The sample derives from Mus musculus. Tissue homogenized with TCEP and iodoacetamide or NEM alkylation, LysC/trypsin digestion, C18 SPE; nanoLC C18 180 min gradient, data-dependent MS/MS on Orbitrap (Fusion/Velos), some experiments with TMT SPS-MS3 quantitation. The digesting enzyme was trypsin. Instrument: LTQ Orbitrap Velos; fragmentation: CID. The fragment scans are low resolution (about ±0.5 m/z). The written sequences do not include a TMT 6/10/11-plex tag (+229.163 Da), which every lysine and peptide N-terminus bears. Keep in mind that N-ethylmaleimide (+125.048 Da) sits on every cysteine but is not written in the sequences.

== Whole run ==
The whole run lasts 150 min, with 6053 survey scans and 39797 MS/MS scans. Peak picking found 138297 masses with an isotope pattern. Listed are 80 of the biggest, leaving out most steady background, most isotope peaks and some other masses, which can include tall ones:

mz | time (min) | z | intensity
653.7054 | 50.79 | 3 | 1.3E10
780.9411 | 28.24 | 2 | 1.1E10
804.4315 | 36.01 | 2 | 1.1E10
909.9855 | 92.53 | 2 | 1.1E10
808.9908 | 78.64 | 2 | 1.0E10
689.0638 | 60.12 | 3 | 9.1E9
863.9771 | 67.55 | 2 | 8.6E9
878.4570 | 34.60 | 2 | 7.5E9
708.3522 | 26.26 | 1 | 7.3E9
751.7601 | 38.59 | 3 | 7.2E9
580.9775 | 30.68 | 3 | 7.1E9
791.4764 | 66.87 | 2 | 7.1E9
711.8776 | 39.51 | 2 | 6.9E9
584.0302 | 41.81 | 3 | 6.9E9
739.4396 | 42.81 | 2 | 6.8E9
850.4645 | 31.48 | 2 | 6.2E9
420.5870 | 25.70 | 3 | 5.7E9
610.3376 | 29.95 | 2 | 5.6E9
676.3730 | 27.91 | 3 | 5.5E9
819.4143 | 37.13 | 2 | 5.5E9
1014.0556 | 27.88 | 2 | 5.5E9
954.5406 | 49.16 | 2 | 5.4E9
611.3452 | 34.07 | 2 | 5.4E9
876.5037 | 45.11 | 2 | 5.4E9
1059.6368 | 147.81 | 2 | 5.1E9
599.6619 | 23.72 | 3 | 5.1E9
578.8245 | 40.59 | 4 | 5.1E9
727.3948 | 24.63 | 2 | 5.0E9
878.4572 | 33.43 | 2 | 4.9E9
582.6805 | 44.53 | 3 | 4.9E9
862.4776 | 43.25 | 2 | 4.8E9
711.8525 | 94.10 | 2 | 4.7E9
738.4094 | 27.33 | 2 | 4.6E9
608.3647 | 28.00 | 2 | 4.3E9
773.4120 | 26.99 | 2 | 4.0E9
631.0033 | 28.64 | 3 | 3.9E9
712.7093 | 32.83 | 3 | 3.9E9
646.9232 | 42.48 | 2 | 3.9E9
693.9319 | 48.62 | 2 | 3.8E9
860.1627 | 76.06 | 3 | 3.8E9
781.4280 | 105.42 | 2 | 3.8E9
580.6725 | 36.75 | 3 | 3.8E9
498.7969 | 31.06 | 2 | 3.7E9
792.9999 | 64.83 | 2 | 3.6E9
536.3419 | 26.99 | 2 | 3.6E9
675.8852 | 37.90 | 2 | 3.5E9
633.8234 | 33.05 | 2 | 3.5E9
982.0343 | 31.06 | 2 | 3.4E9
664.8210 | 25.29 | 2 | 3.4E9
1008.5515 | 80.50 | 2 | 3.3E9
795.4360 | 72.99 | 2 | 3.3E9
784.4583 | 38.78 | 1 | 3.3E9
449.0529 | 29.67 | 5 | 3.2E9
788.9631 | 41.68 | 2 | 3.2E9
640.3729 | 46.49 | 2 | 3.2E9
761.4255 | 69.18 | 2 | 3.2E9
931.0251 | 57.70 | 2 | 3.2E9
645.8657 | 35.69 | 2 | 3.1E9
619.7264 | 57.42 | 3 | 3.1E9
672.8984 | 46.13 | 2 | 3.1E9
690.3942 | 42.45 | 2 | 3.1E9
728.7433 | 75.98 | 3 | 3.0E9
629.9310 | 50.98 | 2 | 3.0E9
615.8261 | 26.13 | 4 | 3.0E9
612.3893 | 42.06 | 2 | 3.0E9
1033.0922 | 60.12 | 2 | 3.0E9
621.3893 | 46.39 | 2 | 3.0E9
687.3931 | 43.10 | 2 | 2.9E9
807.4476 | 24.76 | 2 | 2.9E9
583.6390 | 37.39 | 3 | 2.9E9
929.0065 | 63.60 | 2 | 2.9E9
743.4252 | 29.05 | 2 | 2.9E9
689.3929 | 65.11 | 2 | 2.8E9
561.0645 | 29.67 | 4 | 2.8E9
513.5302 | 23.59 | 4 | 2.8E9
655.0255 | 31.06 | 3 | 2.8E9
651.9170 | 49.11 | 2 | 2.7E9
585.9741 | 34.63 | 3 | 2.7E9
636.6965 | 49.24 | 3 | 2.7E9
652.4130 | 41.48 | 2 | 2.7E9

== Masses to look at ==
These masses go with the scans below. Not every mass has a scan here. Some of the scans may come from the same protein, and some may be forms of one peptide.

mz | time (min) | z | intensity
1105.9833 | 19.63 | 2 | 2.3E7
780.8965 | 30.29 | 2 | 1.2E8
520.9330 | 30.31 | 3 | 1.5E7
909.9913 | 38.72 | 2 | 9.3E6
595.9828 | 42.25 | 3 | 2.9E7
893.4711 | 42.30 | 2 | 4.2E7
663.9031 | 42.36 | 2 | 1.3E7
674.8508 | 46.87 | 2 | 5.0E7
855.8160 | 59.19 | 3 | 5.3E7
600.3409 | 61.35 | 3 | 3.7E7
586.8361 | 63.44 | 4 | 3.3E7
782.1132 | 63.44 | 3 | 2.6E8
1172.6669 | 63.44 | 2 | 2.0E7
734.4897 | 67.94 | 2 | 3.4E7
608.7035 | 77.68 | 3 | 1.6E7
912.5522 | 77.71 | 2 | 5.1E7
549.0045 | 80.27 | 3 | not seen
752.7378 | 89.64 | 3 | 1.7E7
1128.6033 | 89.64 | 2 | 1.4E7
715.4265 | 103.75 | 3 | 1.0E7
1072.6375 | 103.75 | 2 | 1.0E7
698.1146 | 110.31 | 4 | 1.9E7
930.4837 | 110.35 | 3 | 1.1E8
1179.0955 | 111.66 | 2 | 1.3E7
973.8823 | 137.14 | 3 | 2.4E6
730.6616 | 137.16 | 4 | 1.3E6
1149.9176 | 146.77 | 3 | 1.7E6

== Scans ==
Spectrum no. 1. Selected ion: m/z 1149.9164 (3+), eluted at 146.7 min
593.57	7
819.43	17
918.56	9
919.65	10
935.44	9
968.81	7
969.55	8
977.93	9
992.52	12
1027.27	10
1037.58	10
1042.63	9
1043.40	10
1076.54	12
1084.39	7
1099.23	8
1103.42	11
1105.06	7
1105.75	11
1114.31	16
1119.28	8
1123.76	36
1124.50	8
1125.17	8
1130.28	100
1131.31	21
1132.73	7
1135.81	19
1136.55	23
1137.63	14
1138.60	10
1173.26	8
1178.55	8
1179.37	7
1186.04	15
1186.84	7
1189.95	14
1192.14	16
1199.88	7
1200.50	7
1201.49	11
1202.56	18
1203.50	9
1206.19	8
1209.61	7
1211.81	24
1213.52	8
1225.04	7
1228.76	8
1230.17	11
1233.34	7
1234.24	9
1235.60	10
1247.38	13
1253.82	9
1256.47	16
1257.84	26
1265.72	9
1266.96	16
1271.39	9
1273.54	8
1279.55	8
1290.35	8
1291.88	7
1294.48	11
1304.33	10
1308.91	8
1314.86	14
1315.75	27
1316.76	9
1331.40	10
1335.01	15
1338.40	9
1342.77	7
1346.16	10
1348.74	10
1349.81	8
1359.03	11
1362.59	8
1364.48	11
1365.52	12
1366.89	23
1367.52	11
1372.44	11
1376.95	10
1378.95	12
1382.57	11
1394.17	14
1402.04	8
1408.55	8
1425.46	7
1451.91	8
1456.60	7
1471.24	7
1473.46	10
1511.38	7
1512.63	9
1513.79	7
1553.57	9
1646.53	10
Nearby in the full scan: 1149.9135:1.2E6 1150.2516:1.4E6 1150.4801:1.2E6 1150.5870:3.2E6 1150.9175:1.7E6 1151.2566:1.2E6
Peak assignments: y15++ at 1123.76 | b17++ at 1135.81 | b9+ at 1202.56 | y4+ at 819.43 | b7+ at 992.52 | y8+ at 1364.48 | b6+ at 935.44 | y5+ at 918.56 | b16++ at 1042.63 | b19++ at 1265.72 | b9+ isotope at 1203.50 | y17++ at 1228.76 | y7+ at 1178.55
Putative peptide: SYILTQGPLPNTCGHFWEMVWEQK, probable
Protein: Tyrosine-protein phosphatase non-receptor type 1 (Ptpn1, P35821)

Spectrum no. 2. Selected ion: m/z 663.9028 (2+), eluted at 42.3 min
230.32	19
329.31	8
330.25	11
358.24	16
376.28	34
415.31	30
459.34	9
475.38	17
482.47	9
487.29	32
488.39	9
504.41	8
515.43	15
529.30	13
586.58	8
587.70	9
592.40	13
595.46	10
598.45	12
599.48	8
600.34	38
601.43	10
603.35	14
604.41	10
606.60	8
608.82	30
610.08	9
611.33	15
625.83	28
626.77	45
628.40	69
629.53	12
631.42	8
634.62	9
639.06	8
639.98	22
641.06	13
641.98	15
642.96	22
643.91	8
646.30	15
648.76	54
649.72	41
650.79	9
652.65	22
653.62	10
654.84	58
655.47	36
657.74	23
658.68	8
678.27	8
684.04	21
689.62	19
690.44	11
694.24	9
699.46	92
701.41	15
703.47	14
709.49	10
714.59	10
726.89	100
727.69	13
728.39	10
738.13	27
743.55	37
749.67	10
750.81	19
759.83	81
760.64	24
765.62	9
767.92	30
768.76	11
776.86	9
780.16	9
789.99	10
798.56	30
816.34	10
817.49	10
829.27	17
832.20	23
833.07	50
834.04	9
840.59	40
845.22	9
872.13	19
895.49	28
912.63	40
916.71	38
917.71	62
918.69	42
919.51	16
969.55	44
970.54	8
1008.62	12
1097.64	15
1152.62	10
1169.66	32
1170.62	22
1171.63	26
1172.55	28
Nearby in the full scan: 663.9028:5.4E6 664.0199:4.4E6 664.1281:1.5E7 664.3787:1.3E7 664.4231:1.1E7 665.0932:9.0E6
Peak assignments: b4+ at 699.46 | y6+ at 628.40 | prec-H2O++ at 654.84 | y9+ at 969.55 | y8+ at 840.59 | b3+ at 600.34 | b2+ at 487.29 | b6+ at 895.49 | b1+ at 358.24 | y6-NH3+ at 611.33 | y6+ isotope at 629.53 | b7+ at 1008.62 | a1+ at 330.25 | b3+ isotope at 601.43 | b9+ at 1152.62 | y7-H2O+ at 709.49 | b2+ isotope at 488.39 | a2+ at 459.34 | y9+ isotope at 970.54
Putative peptide: QELVPVLGSR, secure
Protein: MARVEL domain-containing protein 1 (Marveld1, Q7TQJ1)

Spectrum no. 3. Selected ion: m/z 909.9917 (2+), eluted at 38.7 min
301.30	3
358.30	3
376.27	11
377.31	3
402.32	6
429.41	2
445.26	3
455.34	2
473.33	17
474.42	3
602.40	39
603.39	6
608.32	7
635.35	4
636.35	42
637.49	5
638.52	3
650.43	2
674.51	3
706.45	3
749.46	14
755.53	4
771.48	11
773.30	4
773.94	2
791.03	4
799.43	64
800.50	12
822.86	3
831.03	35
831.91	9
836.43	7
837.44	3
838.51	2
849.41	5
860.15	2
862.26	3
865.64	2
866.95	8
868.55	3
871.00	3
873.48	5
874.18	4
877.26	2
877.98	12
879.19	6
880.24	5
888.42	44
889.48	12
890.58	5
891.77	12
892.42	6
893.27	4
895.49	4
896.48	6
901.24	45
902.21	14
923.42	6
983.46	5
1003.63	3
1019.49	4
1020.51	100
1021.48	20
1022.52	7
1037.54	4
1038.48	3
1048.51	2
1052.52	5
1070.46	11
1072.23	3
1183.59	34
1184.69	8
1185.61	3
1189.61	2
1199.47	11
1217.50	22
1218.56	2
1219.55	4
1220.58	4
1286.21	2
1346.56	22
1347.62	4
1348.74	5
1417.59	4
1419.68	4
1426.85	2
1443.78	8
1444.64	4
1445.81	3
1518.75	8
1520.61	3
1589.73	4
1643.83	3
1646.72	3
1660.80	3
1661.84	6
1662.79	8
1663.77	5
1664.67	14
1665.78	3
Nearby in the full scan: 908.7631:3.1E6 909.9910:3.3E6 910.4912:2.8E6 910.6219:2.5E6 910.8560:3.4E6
Peak assignments: y7+ at 1020.51 | b5+ at 799.43 | prec-H2O++ at 901.24 | b4+ at 636.35 | y3+ at 602.40 | y8+ at 1183.59 | y9+ at 1346.56 | b9+ at 1217.50 | y7+ isotope at 1021.48 | b3+ at 473.33 | y4+ at 749.46 | b5+ isotope at 800.50 | y1+ at 376.27 | b9-H2O+ at 1199.47 | a5+ at 771.48 | b8+ at 1070.46 | b11+ at 1443.78 | y8+ isotope at 1184.69 | y11+ at 1518.75 | y5+ at 836.43 | a4+ at 608.32 | b6+ at 896.48 | y6+ at 923.42 | b2+ at 402.32 | y3+ isotope at 603.39 | b4+ isotope at 637.49 | b7+ at 983.46 | b8-H2O+ at 1052.52 | y9+ isotope at 1347.62 | b11+ isotope at 1444.64 | b1+ at 301.30 | b3+ isotope at 474.42 | a3+ at 445.26 | y1+ isotope at 377.31 | y7-NH3+ at 1003.63 | y5+ isotope at 837.44 | y1-H2O+ at 358.30 | b9+ isotope at 1218.56 | a9+ at 1189.61 | b3-H2O+ at 455.34
Putative peptide: ATAYYPSSFPEK, secure
Protein: Transmembrane protein 119 (Tmem119, Q8R138)

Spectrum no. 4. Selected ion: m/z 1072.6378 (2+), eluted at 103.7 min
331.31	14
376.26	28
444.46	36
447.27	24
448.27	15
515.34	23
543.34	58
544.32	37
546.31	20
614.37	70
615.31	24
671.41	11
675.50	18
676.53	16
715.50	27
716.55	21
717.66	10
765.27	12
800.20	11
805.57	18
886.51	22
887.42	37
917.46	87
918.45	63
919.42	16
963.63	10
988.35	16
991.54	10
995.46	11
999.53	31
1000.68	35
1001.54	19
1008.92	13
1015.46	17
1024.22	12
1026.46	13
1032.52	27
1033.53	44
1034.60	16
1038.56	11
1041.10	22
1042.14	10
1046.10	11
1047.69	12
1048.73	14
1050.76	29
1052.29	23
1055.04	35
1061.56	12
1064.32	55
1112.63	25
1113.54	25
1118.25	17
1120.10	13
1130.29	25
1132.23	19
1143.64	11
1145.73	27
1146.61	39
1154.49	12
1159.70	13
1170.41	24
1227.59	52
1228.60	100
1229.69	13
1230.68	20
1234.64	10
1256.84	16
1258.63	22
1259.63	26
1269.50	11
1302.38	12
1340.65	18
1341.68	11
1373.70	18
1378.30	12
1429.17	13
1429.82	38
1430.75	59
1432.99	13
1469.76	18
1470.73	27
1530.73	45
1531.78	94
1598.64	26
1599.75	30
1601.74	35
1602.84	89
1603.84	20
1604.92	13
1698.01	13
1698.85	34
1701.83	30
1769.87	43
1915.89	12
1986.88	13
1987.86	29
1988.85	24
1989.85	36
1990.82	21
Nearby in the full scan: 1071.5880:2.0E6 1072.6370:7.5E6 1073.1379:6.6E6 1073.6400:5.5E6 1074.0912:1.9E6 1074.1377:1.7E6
Peak assignments: y6+ at 917.46 | b4+ at 614.37 | y6+ isotope at 918.45 | b3+ at 543.34 | b10+ at 1227.59 | y12+ at 1530.73 | y11+ at 1429.82 | b2+ at 444.46 | y13+ at 1601.74 | b8+ at 999.53 | b13+ isotope at 1599.75 | y1+ at 376.26 | y7+ at 1032.52 | b5+ or y11++ at 715.50 | y8+ at 1145.73 | b13+ at 1598.64 | b9+ at 1112.63 | y2+ at 447.27 | b4+ isotope at 615.31 | a3+ at 515.34 | y9+ at 1258.63 | b7+ at 886.51 | y3+ at 546.31 | y4+ at 675.50 | b12+ at 1469.76 | b11+ at 1340.65 | y7-NH3+ at 1015.46 | b1+ at 331.31 | b14+ at 1698.01 | b11+ isotope at 1341.68
Putative peptide: TLVATGNLLDLEEVAK, secure
Protein: Low density lipoprotein receptor adapter protein 1 (Ldlrap1, Q8C142)

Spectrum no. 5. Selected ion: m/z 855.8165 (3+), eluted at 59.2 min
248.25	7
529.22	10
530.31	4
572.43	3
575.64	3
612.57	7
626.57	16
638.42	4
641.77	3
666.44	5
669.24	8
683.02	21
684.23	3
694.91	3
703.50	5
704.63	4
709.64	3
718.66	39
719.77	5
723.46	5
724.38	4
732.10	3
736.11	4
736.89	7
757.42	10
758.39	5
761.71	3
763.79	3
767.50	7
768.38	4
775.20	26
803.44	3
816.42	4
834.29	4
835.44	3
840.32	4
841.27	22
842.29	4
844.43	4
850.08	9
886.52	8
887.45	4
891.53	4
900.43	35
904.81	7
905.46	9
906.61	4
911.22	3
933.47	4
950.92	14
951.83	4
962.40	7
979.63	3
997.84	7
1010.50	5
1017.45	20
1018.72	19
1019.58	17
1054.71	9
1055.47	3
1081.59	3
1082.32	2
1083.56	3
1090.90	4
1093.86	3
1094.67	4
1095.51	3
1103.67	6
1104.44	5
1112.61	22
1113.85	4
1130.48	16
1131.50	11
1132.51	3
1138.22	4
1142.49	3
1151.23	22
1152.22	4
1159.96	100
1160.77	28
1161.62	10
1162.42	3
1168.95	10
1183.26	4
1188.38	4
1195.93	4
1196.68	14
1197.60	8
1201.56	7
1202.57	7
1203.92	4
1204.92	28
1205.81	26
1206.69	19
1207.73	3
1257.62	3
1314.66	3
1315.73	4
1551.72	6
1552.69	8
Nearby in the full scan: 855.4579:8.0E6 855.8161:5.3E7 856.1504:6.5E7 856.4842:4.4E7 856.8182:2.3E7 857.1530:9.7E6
Peak assignments: no ion series assigned
Putative peptide: unknown

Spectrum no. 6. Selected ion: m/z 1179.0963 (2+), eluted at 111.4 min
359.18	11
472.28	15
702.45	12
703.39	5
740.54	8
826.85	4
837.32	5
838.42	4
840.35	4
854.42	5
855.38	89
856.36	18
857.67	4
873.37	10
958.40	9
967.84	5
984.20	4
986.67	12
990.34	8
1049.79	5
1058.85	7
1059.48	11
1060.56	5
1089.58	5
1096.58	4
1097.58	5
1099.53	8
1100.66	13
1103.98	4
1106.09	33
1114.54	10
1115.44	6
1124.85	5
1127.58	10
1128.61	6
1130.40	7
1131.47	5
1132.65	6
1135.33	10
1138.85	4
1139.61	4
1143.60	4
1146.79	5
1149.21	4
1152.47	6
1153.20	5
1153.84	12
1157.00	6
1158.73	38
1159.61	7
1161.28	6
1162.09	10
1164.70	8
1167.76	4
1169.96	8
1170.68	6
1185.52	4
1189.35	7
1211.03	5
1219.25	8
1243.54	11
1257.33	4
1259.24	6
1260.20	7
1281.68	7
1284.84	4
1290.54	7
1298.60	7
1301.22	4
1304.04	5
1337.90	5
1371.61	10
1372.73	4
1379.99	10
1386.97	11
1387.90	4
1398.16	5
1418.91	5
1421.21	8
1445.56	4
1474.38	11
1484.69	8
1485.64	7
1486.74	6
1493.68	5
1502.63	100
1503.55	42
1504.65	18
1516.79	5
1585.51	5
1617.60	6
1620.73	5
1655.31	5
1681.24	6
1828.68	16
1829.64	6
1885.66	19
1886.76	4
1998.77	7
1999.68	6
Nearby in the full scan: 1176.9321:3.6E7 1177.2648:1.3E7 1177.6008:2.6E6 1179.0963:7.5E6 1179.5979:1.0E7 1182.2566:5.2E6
Peak assignments: y12+ at 1502.63 | b6+ at 855.38 | y12+ isotope at 1503.55 | y16+ at 1885.66 | y15+ at 1828.68 | b2+ at 472.28 | y7+ at 986.67 | b10+ at 1243.54 | b8+ at 1059.48 | b1+ at 359.18 | y8+ at 1114.54 | y6+ at 873.37 | b11+ at 1371.61 | b5+ at 740.54 | y17+ at 1998.77 | y10+ at 1298.60 | y15+ isotope at 1829.64 | y8+ isotope at 1115.44 | y13+ at 1617.60 | y17+ isotope at 1999.68 | b6-H2O+ at 837.32 | b8+ isotope at 1060.56 | y8-NH3+ at 1097.58 | y11+ at 1445.56 | y16+ isotope at 1886.76 | y9+ at 1185.52 | b11+ isotope at 1372.73 | y8-H2O+ at 1096.58
Putative peptide: EIGPNDGFLAQLCQLNDR, secure
Protein: Dual specificity protein phosphatase 3 (Dusp3, Q9D7X3)

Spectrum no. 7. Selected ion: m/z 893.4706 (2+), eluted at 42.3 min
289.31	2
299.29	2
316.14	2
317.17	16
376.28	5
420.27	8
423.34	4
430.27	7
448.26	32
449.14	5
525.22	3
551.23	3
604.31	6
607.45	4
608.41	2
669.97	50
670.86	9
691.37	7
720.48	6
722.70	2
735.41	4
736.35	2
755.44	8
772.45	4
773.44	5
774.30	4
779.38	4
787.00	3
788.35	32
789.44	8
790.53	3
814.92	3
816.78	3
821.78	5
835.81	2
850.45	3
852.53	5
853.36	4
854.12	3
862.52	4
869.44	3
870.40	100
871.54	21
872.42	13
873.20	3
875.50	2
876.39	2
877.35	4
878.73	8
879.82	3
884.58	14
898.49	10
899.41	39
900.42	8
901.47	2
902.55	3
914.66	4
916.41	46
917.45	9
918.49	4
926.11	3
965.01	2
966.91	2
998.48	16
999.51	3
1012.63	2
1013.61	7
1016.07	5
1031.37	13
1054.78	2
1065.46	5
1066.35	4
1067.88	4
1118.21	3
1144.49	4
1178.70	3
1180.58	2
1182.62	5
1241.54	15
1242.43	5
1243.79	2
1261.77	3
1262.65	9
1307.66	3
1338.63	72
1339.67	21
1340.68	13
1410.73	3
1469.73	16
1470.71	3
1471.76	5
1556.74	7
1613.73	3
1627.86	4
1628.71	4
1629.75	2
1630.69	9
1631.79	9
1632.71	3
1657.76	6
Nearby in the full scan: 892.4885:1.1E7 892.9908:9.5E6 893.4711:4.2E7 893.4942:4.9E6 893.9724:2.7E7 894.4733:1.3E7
Peak assignments: b6+ at 870.40 | y9+ at 1338.63 | y9++ at 669.97 | y5+ at 916.41 | y5-NH3+ at 899.41 | y4+ at 788.35 | b2+ at 448.26 | b6+ isotope at 871.54 | y9+ isotope at 1339.67 | b7+ at 998.48 | b1+ at 317.17 | y10+ at 1469.73 | y8+ at 1241.54 | prec-H2O++ at 884.58 | y6+ at 1031.37 | y5-H2O+ at 898.49 | y5+ isotope at 917.45 | y4+ isotope at 789.44 | b5+ at 755.44 | y5-NH3+ isotope at 900.42 | a2+ at 420.27 | b2-H2O+ at 430.27 | y3+ at 691.37 | y2+ at 604.31 | b2+ isotope at 449.14 | b9+ at 1182.62 | y1+ at 376.28 | y8+ isotope at 1242.43 | y7+ at 1144.49 | y10+ isotope at 1470.71 | b10+ at 1410.73 | b7+ isotope at 999.51
Putative peptide: SMPPLDQPSCK, secure
Protein: Endophilin-A2 (Sh3gl1, Q62419)

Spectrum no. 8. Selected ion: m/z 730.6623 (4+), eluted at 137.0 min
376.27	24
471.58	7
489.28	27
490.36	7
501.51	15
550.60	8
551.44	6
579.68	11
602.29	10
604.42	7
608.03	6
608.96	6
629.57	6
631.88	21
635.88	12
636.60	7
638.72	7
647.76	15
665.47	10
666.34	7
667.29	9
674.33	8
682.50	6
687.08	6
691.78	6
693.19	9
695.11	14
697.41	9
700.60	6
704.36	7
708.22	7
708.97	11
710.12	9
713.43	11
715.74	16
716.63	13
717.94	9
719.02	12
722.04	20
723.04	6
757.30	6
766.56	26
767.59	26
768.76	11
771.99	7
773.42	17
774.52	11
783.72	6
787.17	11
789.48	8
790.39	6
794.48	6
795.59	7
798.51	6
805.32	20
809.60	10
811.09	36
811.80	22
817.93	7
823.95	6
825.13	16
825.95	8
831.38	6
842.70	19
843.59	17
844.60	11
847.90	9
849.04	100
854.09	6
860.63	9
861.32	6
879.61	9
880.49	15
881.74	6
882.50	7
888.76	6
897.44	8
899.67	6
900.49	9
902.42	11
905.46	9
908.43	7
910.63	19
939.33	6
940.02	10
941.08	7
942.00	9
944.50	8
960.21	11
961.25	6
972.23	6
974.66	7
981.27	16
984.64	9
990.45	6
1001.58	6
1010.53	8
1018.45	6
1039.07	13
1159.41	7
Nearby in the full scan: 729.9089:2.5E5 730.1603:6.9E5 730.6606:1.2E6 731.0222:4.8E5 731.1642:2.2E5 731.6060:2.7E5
Peak assignments: y2+ at 489.28 | b12++ at 766.56 | y1+ at 376.27 | y15++ at 910.63 | b5+ at 773.42 | y11++ at 695.11 | y16++ at 960.21 | b6+ at 902.42 | b5+ isotope at 774.52 | y3+ at 602.29 | b11++ at 693.19 | y2+ isotope at 490.36 | b7+ at 1001.58
Putative peptide: ALPDM[Oxidation]EVVGLNFSSATTPELLLK, probable
Protein: Cytoplasmic dynein 1 heavy chain 1 (Dync1h1, Q9JHU4)

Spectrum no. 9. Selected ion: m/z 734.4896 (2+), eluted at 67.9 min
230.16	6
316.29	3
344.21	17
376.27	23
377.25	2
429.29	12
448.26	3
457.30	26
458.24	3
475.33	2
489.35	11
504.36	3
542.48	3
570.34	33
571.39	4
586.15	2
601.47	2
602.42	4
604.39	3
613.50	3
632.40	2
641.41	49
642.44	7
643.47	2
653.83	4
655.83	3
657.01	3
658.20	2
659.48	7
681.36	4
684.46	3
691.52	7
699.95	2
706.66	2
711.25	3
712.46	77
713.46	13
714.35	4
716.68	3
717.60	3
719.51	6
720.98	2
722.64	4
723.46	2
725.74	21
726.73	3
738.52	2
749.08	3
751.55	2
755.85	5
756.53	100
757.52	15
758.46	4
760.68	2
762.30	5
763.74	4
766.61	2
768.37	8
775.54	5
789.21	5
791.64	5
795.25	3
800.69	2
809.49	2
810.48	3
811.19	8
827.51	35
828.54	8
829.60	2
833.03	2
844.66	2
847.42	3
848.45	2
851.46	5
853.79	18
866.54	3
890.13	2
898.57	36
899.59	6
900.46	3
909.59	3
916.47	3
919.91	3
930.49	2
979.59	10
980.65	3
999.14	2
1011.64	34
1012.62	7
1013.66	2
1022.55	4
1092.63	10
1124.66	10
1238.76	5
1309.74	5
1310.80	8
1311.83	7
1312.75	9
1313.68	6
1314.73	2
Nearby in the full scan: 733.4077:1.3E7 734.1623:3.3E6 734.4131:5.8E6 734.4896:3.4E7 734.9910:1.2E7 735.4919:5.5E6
Peak assignments: y5+ at 756.53 | b5+ at 712.46 | b4+ at 641.41 | y7+ at 898.57 | y6+ at 827.51 | y8+ at 1011.64 | b3+ at 570.34 | b2+ at 457.30 | y1+ at 376.27 | prec-H2O++ at 725.74 | b1+ at 344.21 | y5+ isotope at 757.52 | b5+ isotope at 713.46 | a2+ at 429.29 | y2+ at 489.35 | y9+ at 1124.66 | b8+ at 979.59 | b9+ at 1092.63 | y6+ isotope at 828.54 | y4+ at 659.48 | y8+ isotope at 1012.62 | y7+ isotope at 899.59 | y3+ at 602.42 | b3+ isotope at 571.39 | a5+ at 684.46 | y6-NH3+ at 810.48 | b7+ at 866.54 | b2+ isotope at 458.24 | b8+ isotope at 980.65 | a4+ at 613.50 | a1+ at 316.29 | b6+ at 809.49 | y1+ isotope at 377.25 | y5-H2O+ at 738.52
Putative peptide: NILAAPGILK, secure
Protein: Dual specificity protein phosphatase 22 (Dusp22, Q99N11)

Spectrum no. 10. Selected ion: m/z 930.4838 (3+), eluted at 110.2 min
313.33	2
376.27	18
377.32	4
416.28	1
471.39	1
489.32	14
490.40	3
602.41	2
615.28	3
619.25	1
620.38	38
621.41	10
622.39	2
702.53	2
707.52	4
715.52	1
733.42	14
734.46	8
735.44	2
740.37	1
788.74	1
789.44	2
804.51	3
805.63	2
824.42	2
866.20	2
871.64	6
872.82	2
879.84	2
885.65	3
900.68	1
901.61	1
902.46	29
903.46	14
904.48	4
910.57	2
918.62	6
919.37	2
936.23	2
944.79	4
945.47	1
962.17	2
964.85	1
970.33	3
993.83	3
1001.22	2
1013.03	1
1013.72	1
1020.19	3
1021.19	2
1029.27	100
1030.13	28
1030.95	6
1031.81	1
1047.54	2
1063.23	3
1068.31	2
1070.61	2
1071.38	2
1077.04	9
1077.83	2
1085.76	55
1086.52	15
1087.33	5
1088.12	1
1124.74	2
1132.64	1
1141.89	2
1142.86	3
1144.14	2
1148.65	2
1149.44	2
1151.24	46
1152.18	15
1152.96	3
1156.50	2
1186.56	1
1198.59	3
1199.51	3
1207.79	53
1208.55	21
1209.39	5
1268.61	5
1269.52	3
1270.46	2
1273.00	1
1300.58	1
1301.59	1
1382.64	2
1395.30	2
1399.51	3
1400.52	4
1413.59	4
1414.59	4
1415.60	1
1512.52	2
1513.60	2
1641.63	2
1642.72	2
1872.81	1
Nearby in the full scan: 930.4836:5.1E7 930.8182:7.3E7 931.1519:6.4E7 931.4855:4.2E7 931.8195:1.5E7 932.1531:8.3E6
Peak assignments: b16++ at 1029.27 | b17++ at 1085.76 | b19++ at 1207.79 | b18++ at 1151.24 | y3+ at 620.38 | b6+ at 902.46 | y1+ at 376.27 | b6+ isotope at 903.46 | y4+ at 733.42 | y2+ at 489.32 | y3+ isotope at 621.41 | y4+ isotope at 734.46 | y6+ at 918.62 | b11++ at 707.52 | b11+ at 1413.59 | y1+ isotope at 377.32 | b11+ isotope at 1414.59 | y5+ at 804.51 | y2+ isotope at 490.40 | b19-H2O++ at 1198.59 | b3+ at 615.28 | y3-H2O+ at 602.41 | b5+ at 789.44 | b12+ at 1641.63 | b12+ isotope at 1642.72 | b10+ at 1300.58
Putative peptide: WQASSLPADDLCTENAIMLK, secure
Protein: Cytoplasmic dynein 1 heavy chain 1 (Dync1h1, Q9JHU4)

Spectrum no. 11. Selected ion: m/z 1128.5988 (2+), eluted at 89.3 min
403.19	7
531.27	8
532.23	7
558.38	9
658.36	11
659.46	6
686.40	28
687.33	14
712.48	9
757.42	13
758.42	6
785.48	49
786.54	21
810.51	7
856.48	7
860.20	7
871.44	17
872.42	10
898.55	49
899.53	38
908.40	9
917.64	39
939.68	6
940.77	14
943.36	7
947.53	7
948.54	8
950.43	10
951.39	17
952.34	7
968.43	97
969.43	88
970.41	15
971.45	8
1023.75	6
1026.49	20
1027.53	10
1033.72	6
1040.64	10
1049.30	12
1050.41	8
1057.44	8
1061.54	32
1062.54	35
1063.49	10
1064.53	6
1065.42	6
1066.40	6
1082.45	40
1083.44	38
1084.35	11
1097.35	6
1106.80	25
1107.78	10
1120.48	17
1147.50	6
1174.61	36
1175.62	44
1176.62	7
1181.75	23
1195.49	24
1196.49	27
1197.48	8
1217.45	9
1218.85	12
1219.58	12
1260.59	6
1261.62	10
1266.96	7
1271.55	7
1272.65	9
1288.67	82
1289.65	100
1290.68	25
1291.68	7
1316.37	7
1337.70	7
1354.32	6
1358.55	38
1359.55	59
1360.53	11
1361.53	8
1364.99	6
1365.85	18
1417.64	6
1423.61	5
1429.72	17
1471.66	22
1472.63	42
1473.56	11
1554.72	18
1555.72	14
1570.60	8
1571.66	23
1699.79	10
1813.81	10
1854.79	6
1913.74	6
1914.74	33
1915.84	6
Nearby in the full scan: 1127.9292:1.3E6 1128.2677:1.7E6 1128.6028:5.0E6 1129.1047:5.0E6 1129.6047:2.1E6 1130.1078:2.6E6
Peak assignments: y7+ at 968.43 | b9+ at 1288.67 | b5+ at 785.48 | b6+ at 898.55 | y8+ at 1082.45 | y10+ at 1358.55 | b8+ at 1174.61 | b7+ at 1061.54 | b4+ at 686.40 | y9+ at 1195.49 | y11+ at 1471.66 | b5+ isotope at 786.54 | prec-NH3++ at 1120.48 | y7-NH3+ at 951.39 | y6+ at 871.44 | b4+ isotope at 687.33 | a5+ at 757.42 | a4+ at 658.36 | y6+ isotope at 872.42 | y7-H2O+ at 950.43 | b3+ at 558.38 | y15-H2O++ at 948.54 | y12+ at 1570.60 | y2+ at 403.19 | b9-NH3+ at 1271.55 | y7-NH3+ isotope at 952.34 | y8-NH3+ at 1065.42
Putative peptide: ITNQVIYLNPPIEECR, secure
Protein: Cytoplasmic dynein 1 heavy chain 1 (Dync1h1, Q9JHU4)

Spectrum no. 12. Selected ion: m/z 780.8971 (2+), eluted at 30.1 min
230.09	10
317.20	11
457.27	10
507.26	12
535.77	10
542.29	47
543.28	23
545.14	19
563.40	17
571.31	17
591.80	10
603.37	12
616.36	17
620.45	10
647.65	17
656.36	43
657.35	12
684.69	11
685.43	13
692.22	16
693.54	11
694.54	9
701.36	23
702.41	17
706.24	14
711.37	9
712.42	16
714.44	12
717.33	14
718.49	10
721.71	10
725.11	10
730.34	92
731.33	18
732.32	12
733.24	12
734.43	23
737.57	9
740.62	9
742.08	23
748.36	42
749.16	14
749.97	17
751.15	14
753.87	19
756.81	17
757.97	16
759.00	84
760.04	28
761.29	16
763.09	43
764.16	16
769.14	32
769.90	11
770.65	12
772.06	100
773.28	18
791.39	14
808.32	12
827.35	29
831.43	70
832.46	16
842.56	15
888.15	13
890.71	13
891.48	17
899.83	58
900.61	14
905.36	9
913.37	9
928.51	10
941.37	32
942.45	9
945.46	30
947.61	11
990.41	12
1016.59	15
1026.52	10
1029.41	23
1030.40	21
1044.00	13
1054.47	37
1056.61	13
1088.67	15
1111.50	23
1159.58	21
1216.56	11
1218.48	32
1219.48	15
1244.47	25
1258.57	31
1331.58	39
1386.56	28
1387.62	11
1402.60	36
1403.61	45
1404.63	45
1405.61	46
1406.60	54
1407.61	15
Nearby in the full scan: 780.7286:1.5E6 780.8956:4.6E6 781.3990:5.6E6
Peak assignments: prec-H2O++ at 772.06 | b4+ at 730.34 | y7+ at 831.43 | b7+ at 1054.47 | b6+ at 941.37 | b9+ at 1258.57 | y8+ at 945.46 | b5+ at 827.35 | b10+ at 1386.56 | y10+ at 1244.47 | y6+ at 734.43 | b8+ at 1111.50 | b2+ at 545.14 | b4+ isotope at 731.33 | b3+ at 616.36 | y7+ isotope at 832.46 | y9+ at 1016.59 | y6-NH3+ at 717.33 | y4+ at 507.26 | b10+ isotope at 1387.62 | b1+ at 317.20 | y5+ at 620.45 | b6+ isotope at 942.45
Putative peptide: SCANPNLGFQR, secure
Protein: Dual specificity protein phosphatase 22 (Dusp22, Q99N11)

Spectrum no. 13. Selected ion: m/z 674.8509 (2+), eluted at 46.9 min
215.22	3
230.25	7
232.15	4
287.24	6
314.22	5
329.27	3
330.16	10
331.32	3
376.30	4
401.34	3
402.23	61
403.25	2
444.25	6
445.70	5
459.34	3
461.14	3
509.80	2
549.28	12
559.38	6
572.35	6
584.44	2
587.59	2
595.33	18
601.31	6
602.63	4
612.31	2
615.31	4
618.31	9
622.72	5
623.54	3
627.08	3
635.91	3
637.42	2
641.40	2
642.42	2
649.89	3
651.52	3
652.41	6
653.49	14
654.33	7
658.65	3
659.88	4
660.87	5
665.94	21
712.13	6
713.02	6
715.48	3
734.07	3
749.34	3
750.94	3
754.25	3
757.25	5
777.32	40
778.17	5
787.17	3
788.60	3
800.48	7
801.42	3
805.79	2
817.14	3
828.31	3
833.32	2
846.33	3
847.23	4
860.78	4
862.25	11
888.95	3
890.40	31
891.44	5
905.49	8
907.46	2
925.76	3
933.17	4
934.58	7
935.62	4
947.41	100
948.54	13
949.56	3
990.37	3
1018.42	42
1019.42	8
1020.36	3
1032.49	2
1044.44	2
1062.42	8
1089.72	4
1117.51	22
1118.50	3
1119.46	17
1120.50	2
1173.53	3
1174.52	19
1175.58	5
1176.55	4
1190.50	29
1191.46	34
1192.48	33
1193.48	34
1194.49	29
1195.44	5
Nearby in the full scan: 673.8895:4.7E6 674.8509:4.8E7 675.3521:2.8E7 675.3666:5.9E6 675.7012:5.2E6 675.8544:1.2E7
Peak assignments: y7+ at 947.41 | b2+ at 402.23 | b6+ at 1018.42 | b4+ at 777.32 | b5+ at 890.40 | b7+ at 1117.51 | prec-H2O++ at 665.94 | b8+ at 1174.52 | y7+ isotope at 948.54 | b3+ at 549.28 | y8+ at 1062.42 | b6+ isotope at 1019.42 | y5+ at 572.35 | b1+ at 287.24 | b5+ isotope at 891.44 | b8+ isotope at 1175.58 | b4+ isotope at 778.17 | y2+ at 232.15 | b7+ isotope at 1118.50 | a4+ at 749.34 | b2+ isotope at 403.25 | y8-H2O+ at 1044.44
Putative peptide: GDFCIQVGR, secure
Protein: Nucleoside diphosphate kinase B (Nme2, Q01768) (or a close relative)

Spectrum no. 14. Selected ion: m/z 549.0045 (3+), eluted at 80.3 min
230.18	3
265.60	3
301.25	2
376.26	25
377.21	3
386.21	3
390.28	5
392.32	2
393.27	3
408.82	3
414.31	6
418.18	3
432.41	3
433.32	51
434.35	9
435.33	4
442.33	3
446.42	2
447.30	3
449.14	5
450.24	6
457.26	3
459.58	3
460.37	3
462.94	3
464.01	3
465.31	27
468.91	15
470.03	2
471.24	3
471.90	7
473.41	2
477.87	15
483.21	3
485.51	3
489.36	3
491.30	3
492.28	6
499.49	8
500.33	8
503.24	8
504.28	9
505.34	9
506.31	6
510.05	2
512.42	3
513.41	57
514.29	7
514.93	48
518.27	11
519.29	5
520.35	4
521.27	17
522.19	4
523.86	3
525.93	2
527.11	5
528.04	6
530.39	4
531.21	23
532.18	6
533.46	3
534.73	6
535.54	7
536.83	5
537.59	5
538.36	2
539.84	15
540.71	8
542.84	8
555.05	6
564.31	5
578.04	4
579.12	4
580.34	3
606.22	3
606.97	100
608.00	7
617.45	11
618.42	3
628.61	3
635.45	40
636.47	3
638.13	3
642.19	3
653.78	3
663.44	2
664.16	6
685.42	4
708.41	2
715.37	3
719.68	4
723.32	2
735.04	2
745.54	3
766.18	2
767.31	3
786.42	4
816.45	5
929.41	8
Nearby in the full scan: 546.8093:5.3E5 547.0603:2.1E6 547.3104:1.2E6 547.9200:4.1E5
Peak assignments: b10++ at 606.97 | y2+ at 433.32 | b8++ at 514.93 | b11++ at 635.45 | b7++ at 465.31 | y1+ at 376.26 | y4+ at 617.45 | y2+ isotope at 434.35 | b7+ at 929.41 | b3+ at 503.24 | b6+ at 816.45 | y1+ isotope at 377.21 | y4+ isotope at 618.42
Putative peptide: GTDLEALVAIGK, secure
Protein: Neuroblastoma amplified sequence (Nbas, E9Q411)

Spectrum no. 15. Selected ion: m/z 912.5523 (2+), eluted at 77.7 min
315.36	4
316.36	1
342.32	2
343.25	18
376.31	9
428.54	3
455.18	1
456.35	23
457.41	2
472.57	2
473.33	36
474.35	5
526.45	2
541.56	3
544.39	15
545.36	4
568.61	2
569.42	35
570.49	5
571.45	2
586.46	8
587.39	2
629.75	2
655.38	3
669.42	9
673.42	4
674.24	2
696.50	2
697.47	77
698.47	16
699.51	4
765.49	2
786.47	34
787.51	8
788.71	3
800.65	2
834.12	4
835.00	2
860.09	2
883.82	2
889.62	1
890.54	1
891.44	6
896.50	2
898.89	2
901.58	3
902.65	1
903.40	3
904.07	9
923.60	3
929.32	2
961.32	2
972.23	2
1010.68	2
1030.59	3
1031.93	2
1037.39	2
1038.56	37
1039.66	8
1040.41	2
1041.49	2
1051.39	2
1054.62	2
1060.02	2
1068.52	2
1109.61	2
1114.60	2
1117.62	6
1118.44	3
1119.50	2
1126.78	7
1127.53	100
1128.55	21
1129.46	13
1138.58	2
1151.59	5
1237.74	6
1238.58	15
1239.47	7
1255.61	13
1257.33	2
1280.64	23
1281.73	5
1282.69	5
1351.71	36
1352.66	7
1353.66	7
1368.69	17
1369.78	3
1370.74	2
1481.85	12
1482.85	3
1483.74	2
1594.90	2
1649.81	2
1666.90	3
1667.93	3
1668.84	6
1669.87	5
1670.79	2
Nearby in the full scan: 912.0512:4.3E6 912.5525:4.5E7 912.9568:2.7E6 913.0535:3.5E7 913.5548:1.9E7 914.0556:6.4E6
Peak assignments: y8+ at 1127.53 | b4+ at 697.47 | b7+ at 1038.56 | b10+ at 1351.71 | y2+ at 473.33 | b3+ at 569.42 | y5+ at 786.47 | b9+ at 1280.64 | b2+ at 456.35 | y8+ isotope at 1128.55 | b1+ at 343.25 | y10+ at 1368.69 | b4+ isotope at 698.47 | y9-NH3+ at 1238.58 | y3+ at 544.39 | y9+ at 1255.61 | y11+ at 1481.85 | a4+ at 669.42 | y1+ at 376.31 | b7+ isotope at 1039.66 | y5+ isotope at 787.51 | b10+ isotope at 1352.66 | y9-NH3+ isotope at 1239.47 | y9-H2O+ at 1237.74 | b8+ at 1151.59 | y2+ isotope at 474.35 | b9+ isotope at 1281.73 | b3+ isotope at 570.49 | y4+ at 673.42 | a1+ at 315.36 | y3+ isotope at 545.36 | a3+ at 541.56 | y10+ isotope at 1369.78 | y11+ isotope at 1482.85 | y7+ at 1030.59 | y6+ at 901.58 | b6+ at 923.60 | y4-H2O+ at 655.38 | b2+ isotope at 457.41 | y8-H2O+ at 1109.61 | y4+ isotope at 674.24 | y6+ isotope at 902.65
Putative peptide: LLLQPEDLEAPK, secure
Protein: Tensin-1 (Tns1, E9Q0S6)

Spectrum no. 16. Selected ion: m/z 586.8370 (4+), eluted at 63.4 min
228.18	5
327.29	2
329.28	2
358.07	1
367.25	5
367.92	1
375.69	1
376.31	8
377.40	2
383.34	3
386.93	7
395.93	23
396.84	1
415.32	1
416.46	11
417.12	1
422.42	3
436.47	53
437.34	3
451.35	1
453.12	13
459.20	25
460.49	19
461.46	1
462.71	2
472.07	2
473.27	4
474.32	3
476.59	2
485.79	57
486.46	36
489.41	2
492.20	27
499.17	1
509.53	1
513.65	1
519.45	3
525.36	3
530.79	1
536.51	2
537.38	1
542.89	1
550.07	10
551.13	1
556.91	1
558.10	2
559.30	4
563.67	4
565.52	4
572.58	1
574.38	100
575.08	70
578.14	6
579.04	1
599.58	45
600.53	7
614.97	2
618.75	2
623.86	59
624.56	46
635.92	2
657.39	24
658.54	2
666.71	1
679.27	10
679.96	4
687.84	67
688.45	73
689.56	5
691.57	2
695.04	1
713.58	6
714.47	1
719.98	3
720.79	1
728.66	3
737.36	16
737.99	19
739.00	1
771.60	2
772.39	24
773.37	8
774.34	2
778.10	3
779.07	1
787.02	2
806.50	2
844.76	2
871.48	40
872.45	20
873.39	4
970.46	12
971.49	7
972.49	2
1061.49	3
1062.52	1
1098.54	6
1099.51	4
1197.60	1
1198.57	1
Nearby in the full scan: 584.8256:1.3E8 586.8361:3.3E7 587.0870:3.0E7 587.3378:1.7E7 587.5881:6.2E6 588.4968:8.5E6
Peak assignments: y5++ at 574.38 | y7++ at 687.84 | y6++ at 623.86 | b7++ at 485.79 | b6++ at 436.47 | b9++ at 599.58 | b6+ at 871.48 | y8+++ at 492.20 | y7+++ at 459.20 | b5+ at 772.39 | b4+ at 657.39 | y3++ at 395.93 | b6+ isotope at 872.45 | y4++ at 460.49 | y8++ at 737.36 | y7-H2O+++ at 453.12 | b7+ at 970.46 | y7-H2O++ or y7-NH3++ at 679.27 | b8++ at 550.07 | b5+ isotope at 773.37 | y1+ at 376.31 | b7+ isotope at 971.49 | b10++ at 713.58 | b8+ at 1098.54 | y2++ at 367.25 | b2+ at 473.27 | b8+ isotope at 1099.51 | y1+ isotope at 377.40 | b12++ at 806.50 | b4+ isotope at 658.54
Putative peptide: QDLADVVQVCEGKK, secure
Protein: Cytoplasmic dynein 1 heavy chain 1 (Dync1h1, Q9JHU4)

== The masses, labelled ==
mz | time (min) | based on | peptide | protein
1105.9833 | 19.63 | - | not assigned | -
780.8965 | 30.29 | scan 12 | SCANPNLGFQR | Dusp22
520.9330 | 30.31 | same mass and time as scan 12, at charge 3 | SCANPNLGFQR | Dusp22
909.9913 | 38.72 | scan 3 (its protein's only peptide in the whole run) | ATAYYPSSFPEK | Tmem119 (rests on one peptide)
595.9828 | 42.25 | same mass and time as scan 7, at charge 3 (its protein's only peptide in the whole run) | SMPPLDQPSCK | Sh3gl1 (rests on one peptide)
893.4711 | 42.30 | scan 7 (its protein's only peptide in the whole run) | SMPPLDQPSCK | Sh3gl1 (rests on one peptide)
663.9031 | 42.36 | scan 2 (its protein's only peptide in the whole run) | QELVPVLGSR | Marveld1 (rests on one peptide)
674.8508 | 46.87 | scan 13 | GDFCIQVGR | Nme2 (or a close relative)
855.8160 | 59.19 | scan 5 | not assigned | -
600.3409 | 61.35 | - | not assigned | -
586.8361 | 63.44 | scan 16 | QDLADVVQVCEGKK | Dync1h1
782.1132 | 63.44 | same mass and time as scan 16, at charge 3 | QDLADVVQVCEGKK | Dync1h1
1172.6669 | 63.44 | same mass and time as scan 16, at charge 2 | QDLADVVQVCEGKK | Dync1h1
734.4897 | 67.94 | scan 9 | NILAAPGILK | Dusp22
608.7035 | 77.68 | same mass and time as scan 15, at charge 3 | LLLQPEDLEAPK | Tns1
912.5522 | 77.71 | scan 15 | LLLQPEDLEAPK | Tns1
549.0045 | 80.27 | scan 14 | GTDLEALVAIGK | Nbas
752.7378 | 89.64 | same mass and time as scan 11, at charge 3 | ITNQVIYLNPPIEECR | Dync1h1
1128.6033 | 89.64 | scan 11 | ITNQVIYLNPPIEECR | Dync1h1
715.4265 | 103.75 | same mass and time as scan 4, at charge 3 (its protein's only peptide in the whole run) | TLVATGNLLDLEEVAK | Ldlrap1 (rests on one peptide)
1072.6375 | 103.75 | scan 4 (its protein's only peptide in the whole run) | TLVATGNLLDLEEVAK | Ldlrap1 (rests on one peptide)
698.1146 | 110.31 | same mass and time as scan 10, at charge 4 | WQASSLPADDLCTENAIMLK | Dync1h1
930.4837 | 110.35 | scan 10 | WQASSLPADDLCTENAIMLK | Dync1h1
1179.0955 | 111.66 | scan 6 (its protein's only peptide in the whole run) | EIGPNDGFLAQLCQLNDR | Dusp3 (rests on one peptide)
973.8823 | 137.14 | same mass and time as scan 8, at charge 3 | ALPDM[Oxidation]EVVGLNFSSATTPELLLK | Dync1h1
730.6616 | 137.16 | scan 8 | ALPDM[Oxidation]EVVGLNFSSATTPELLLK | Dync1h1
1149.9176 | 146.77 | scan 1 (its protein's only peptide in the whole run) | SYILTQGPLPNTCGHFWEMVWEQK | Ptpn1 (rests on one peptide)

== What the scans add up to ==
- Scans 8, 10, 11 and 16: 4 peptides of Cytoplasmic dynein 1 heavy chain 1 (Dync1h1, Q9JHU4). These scans cover residues 962-977, 2609-2631, 3560-3579 and 4427-4440 of its 4644 residues.
- Scans 9 and 12: 2 peptides of Dual specificity protein phosphatase 22 (Dusp22, Q99N11). These scans cover residues 123-133 and 167-176 of its 184 residues.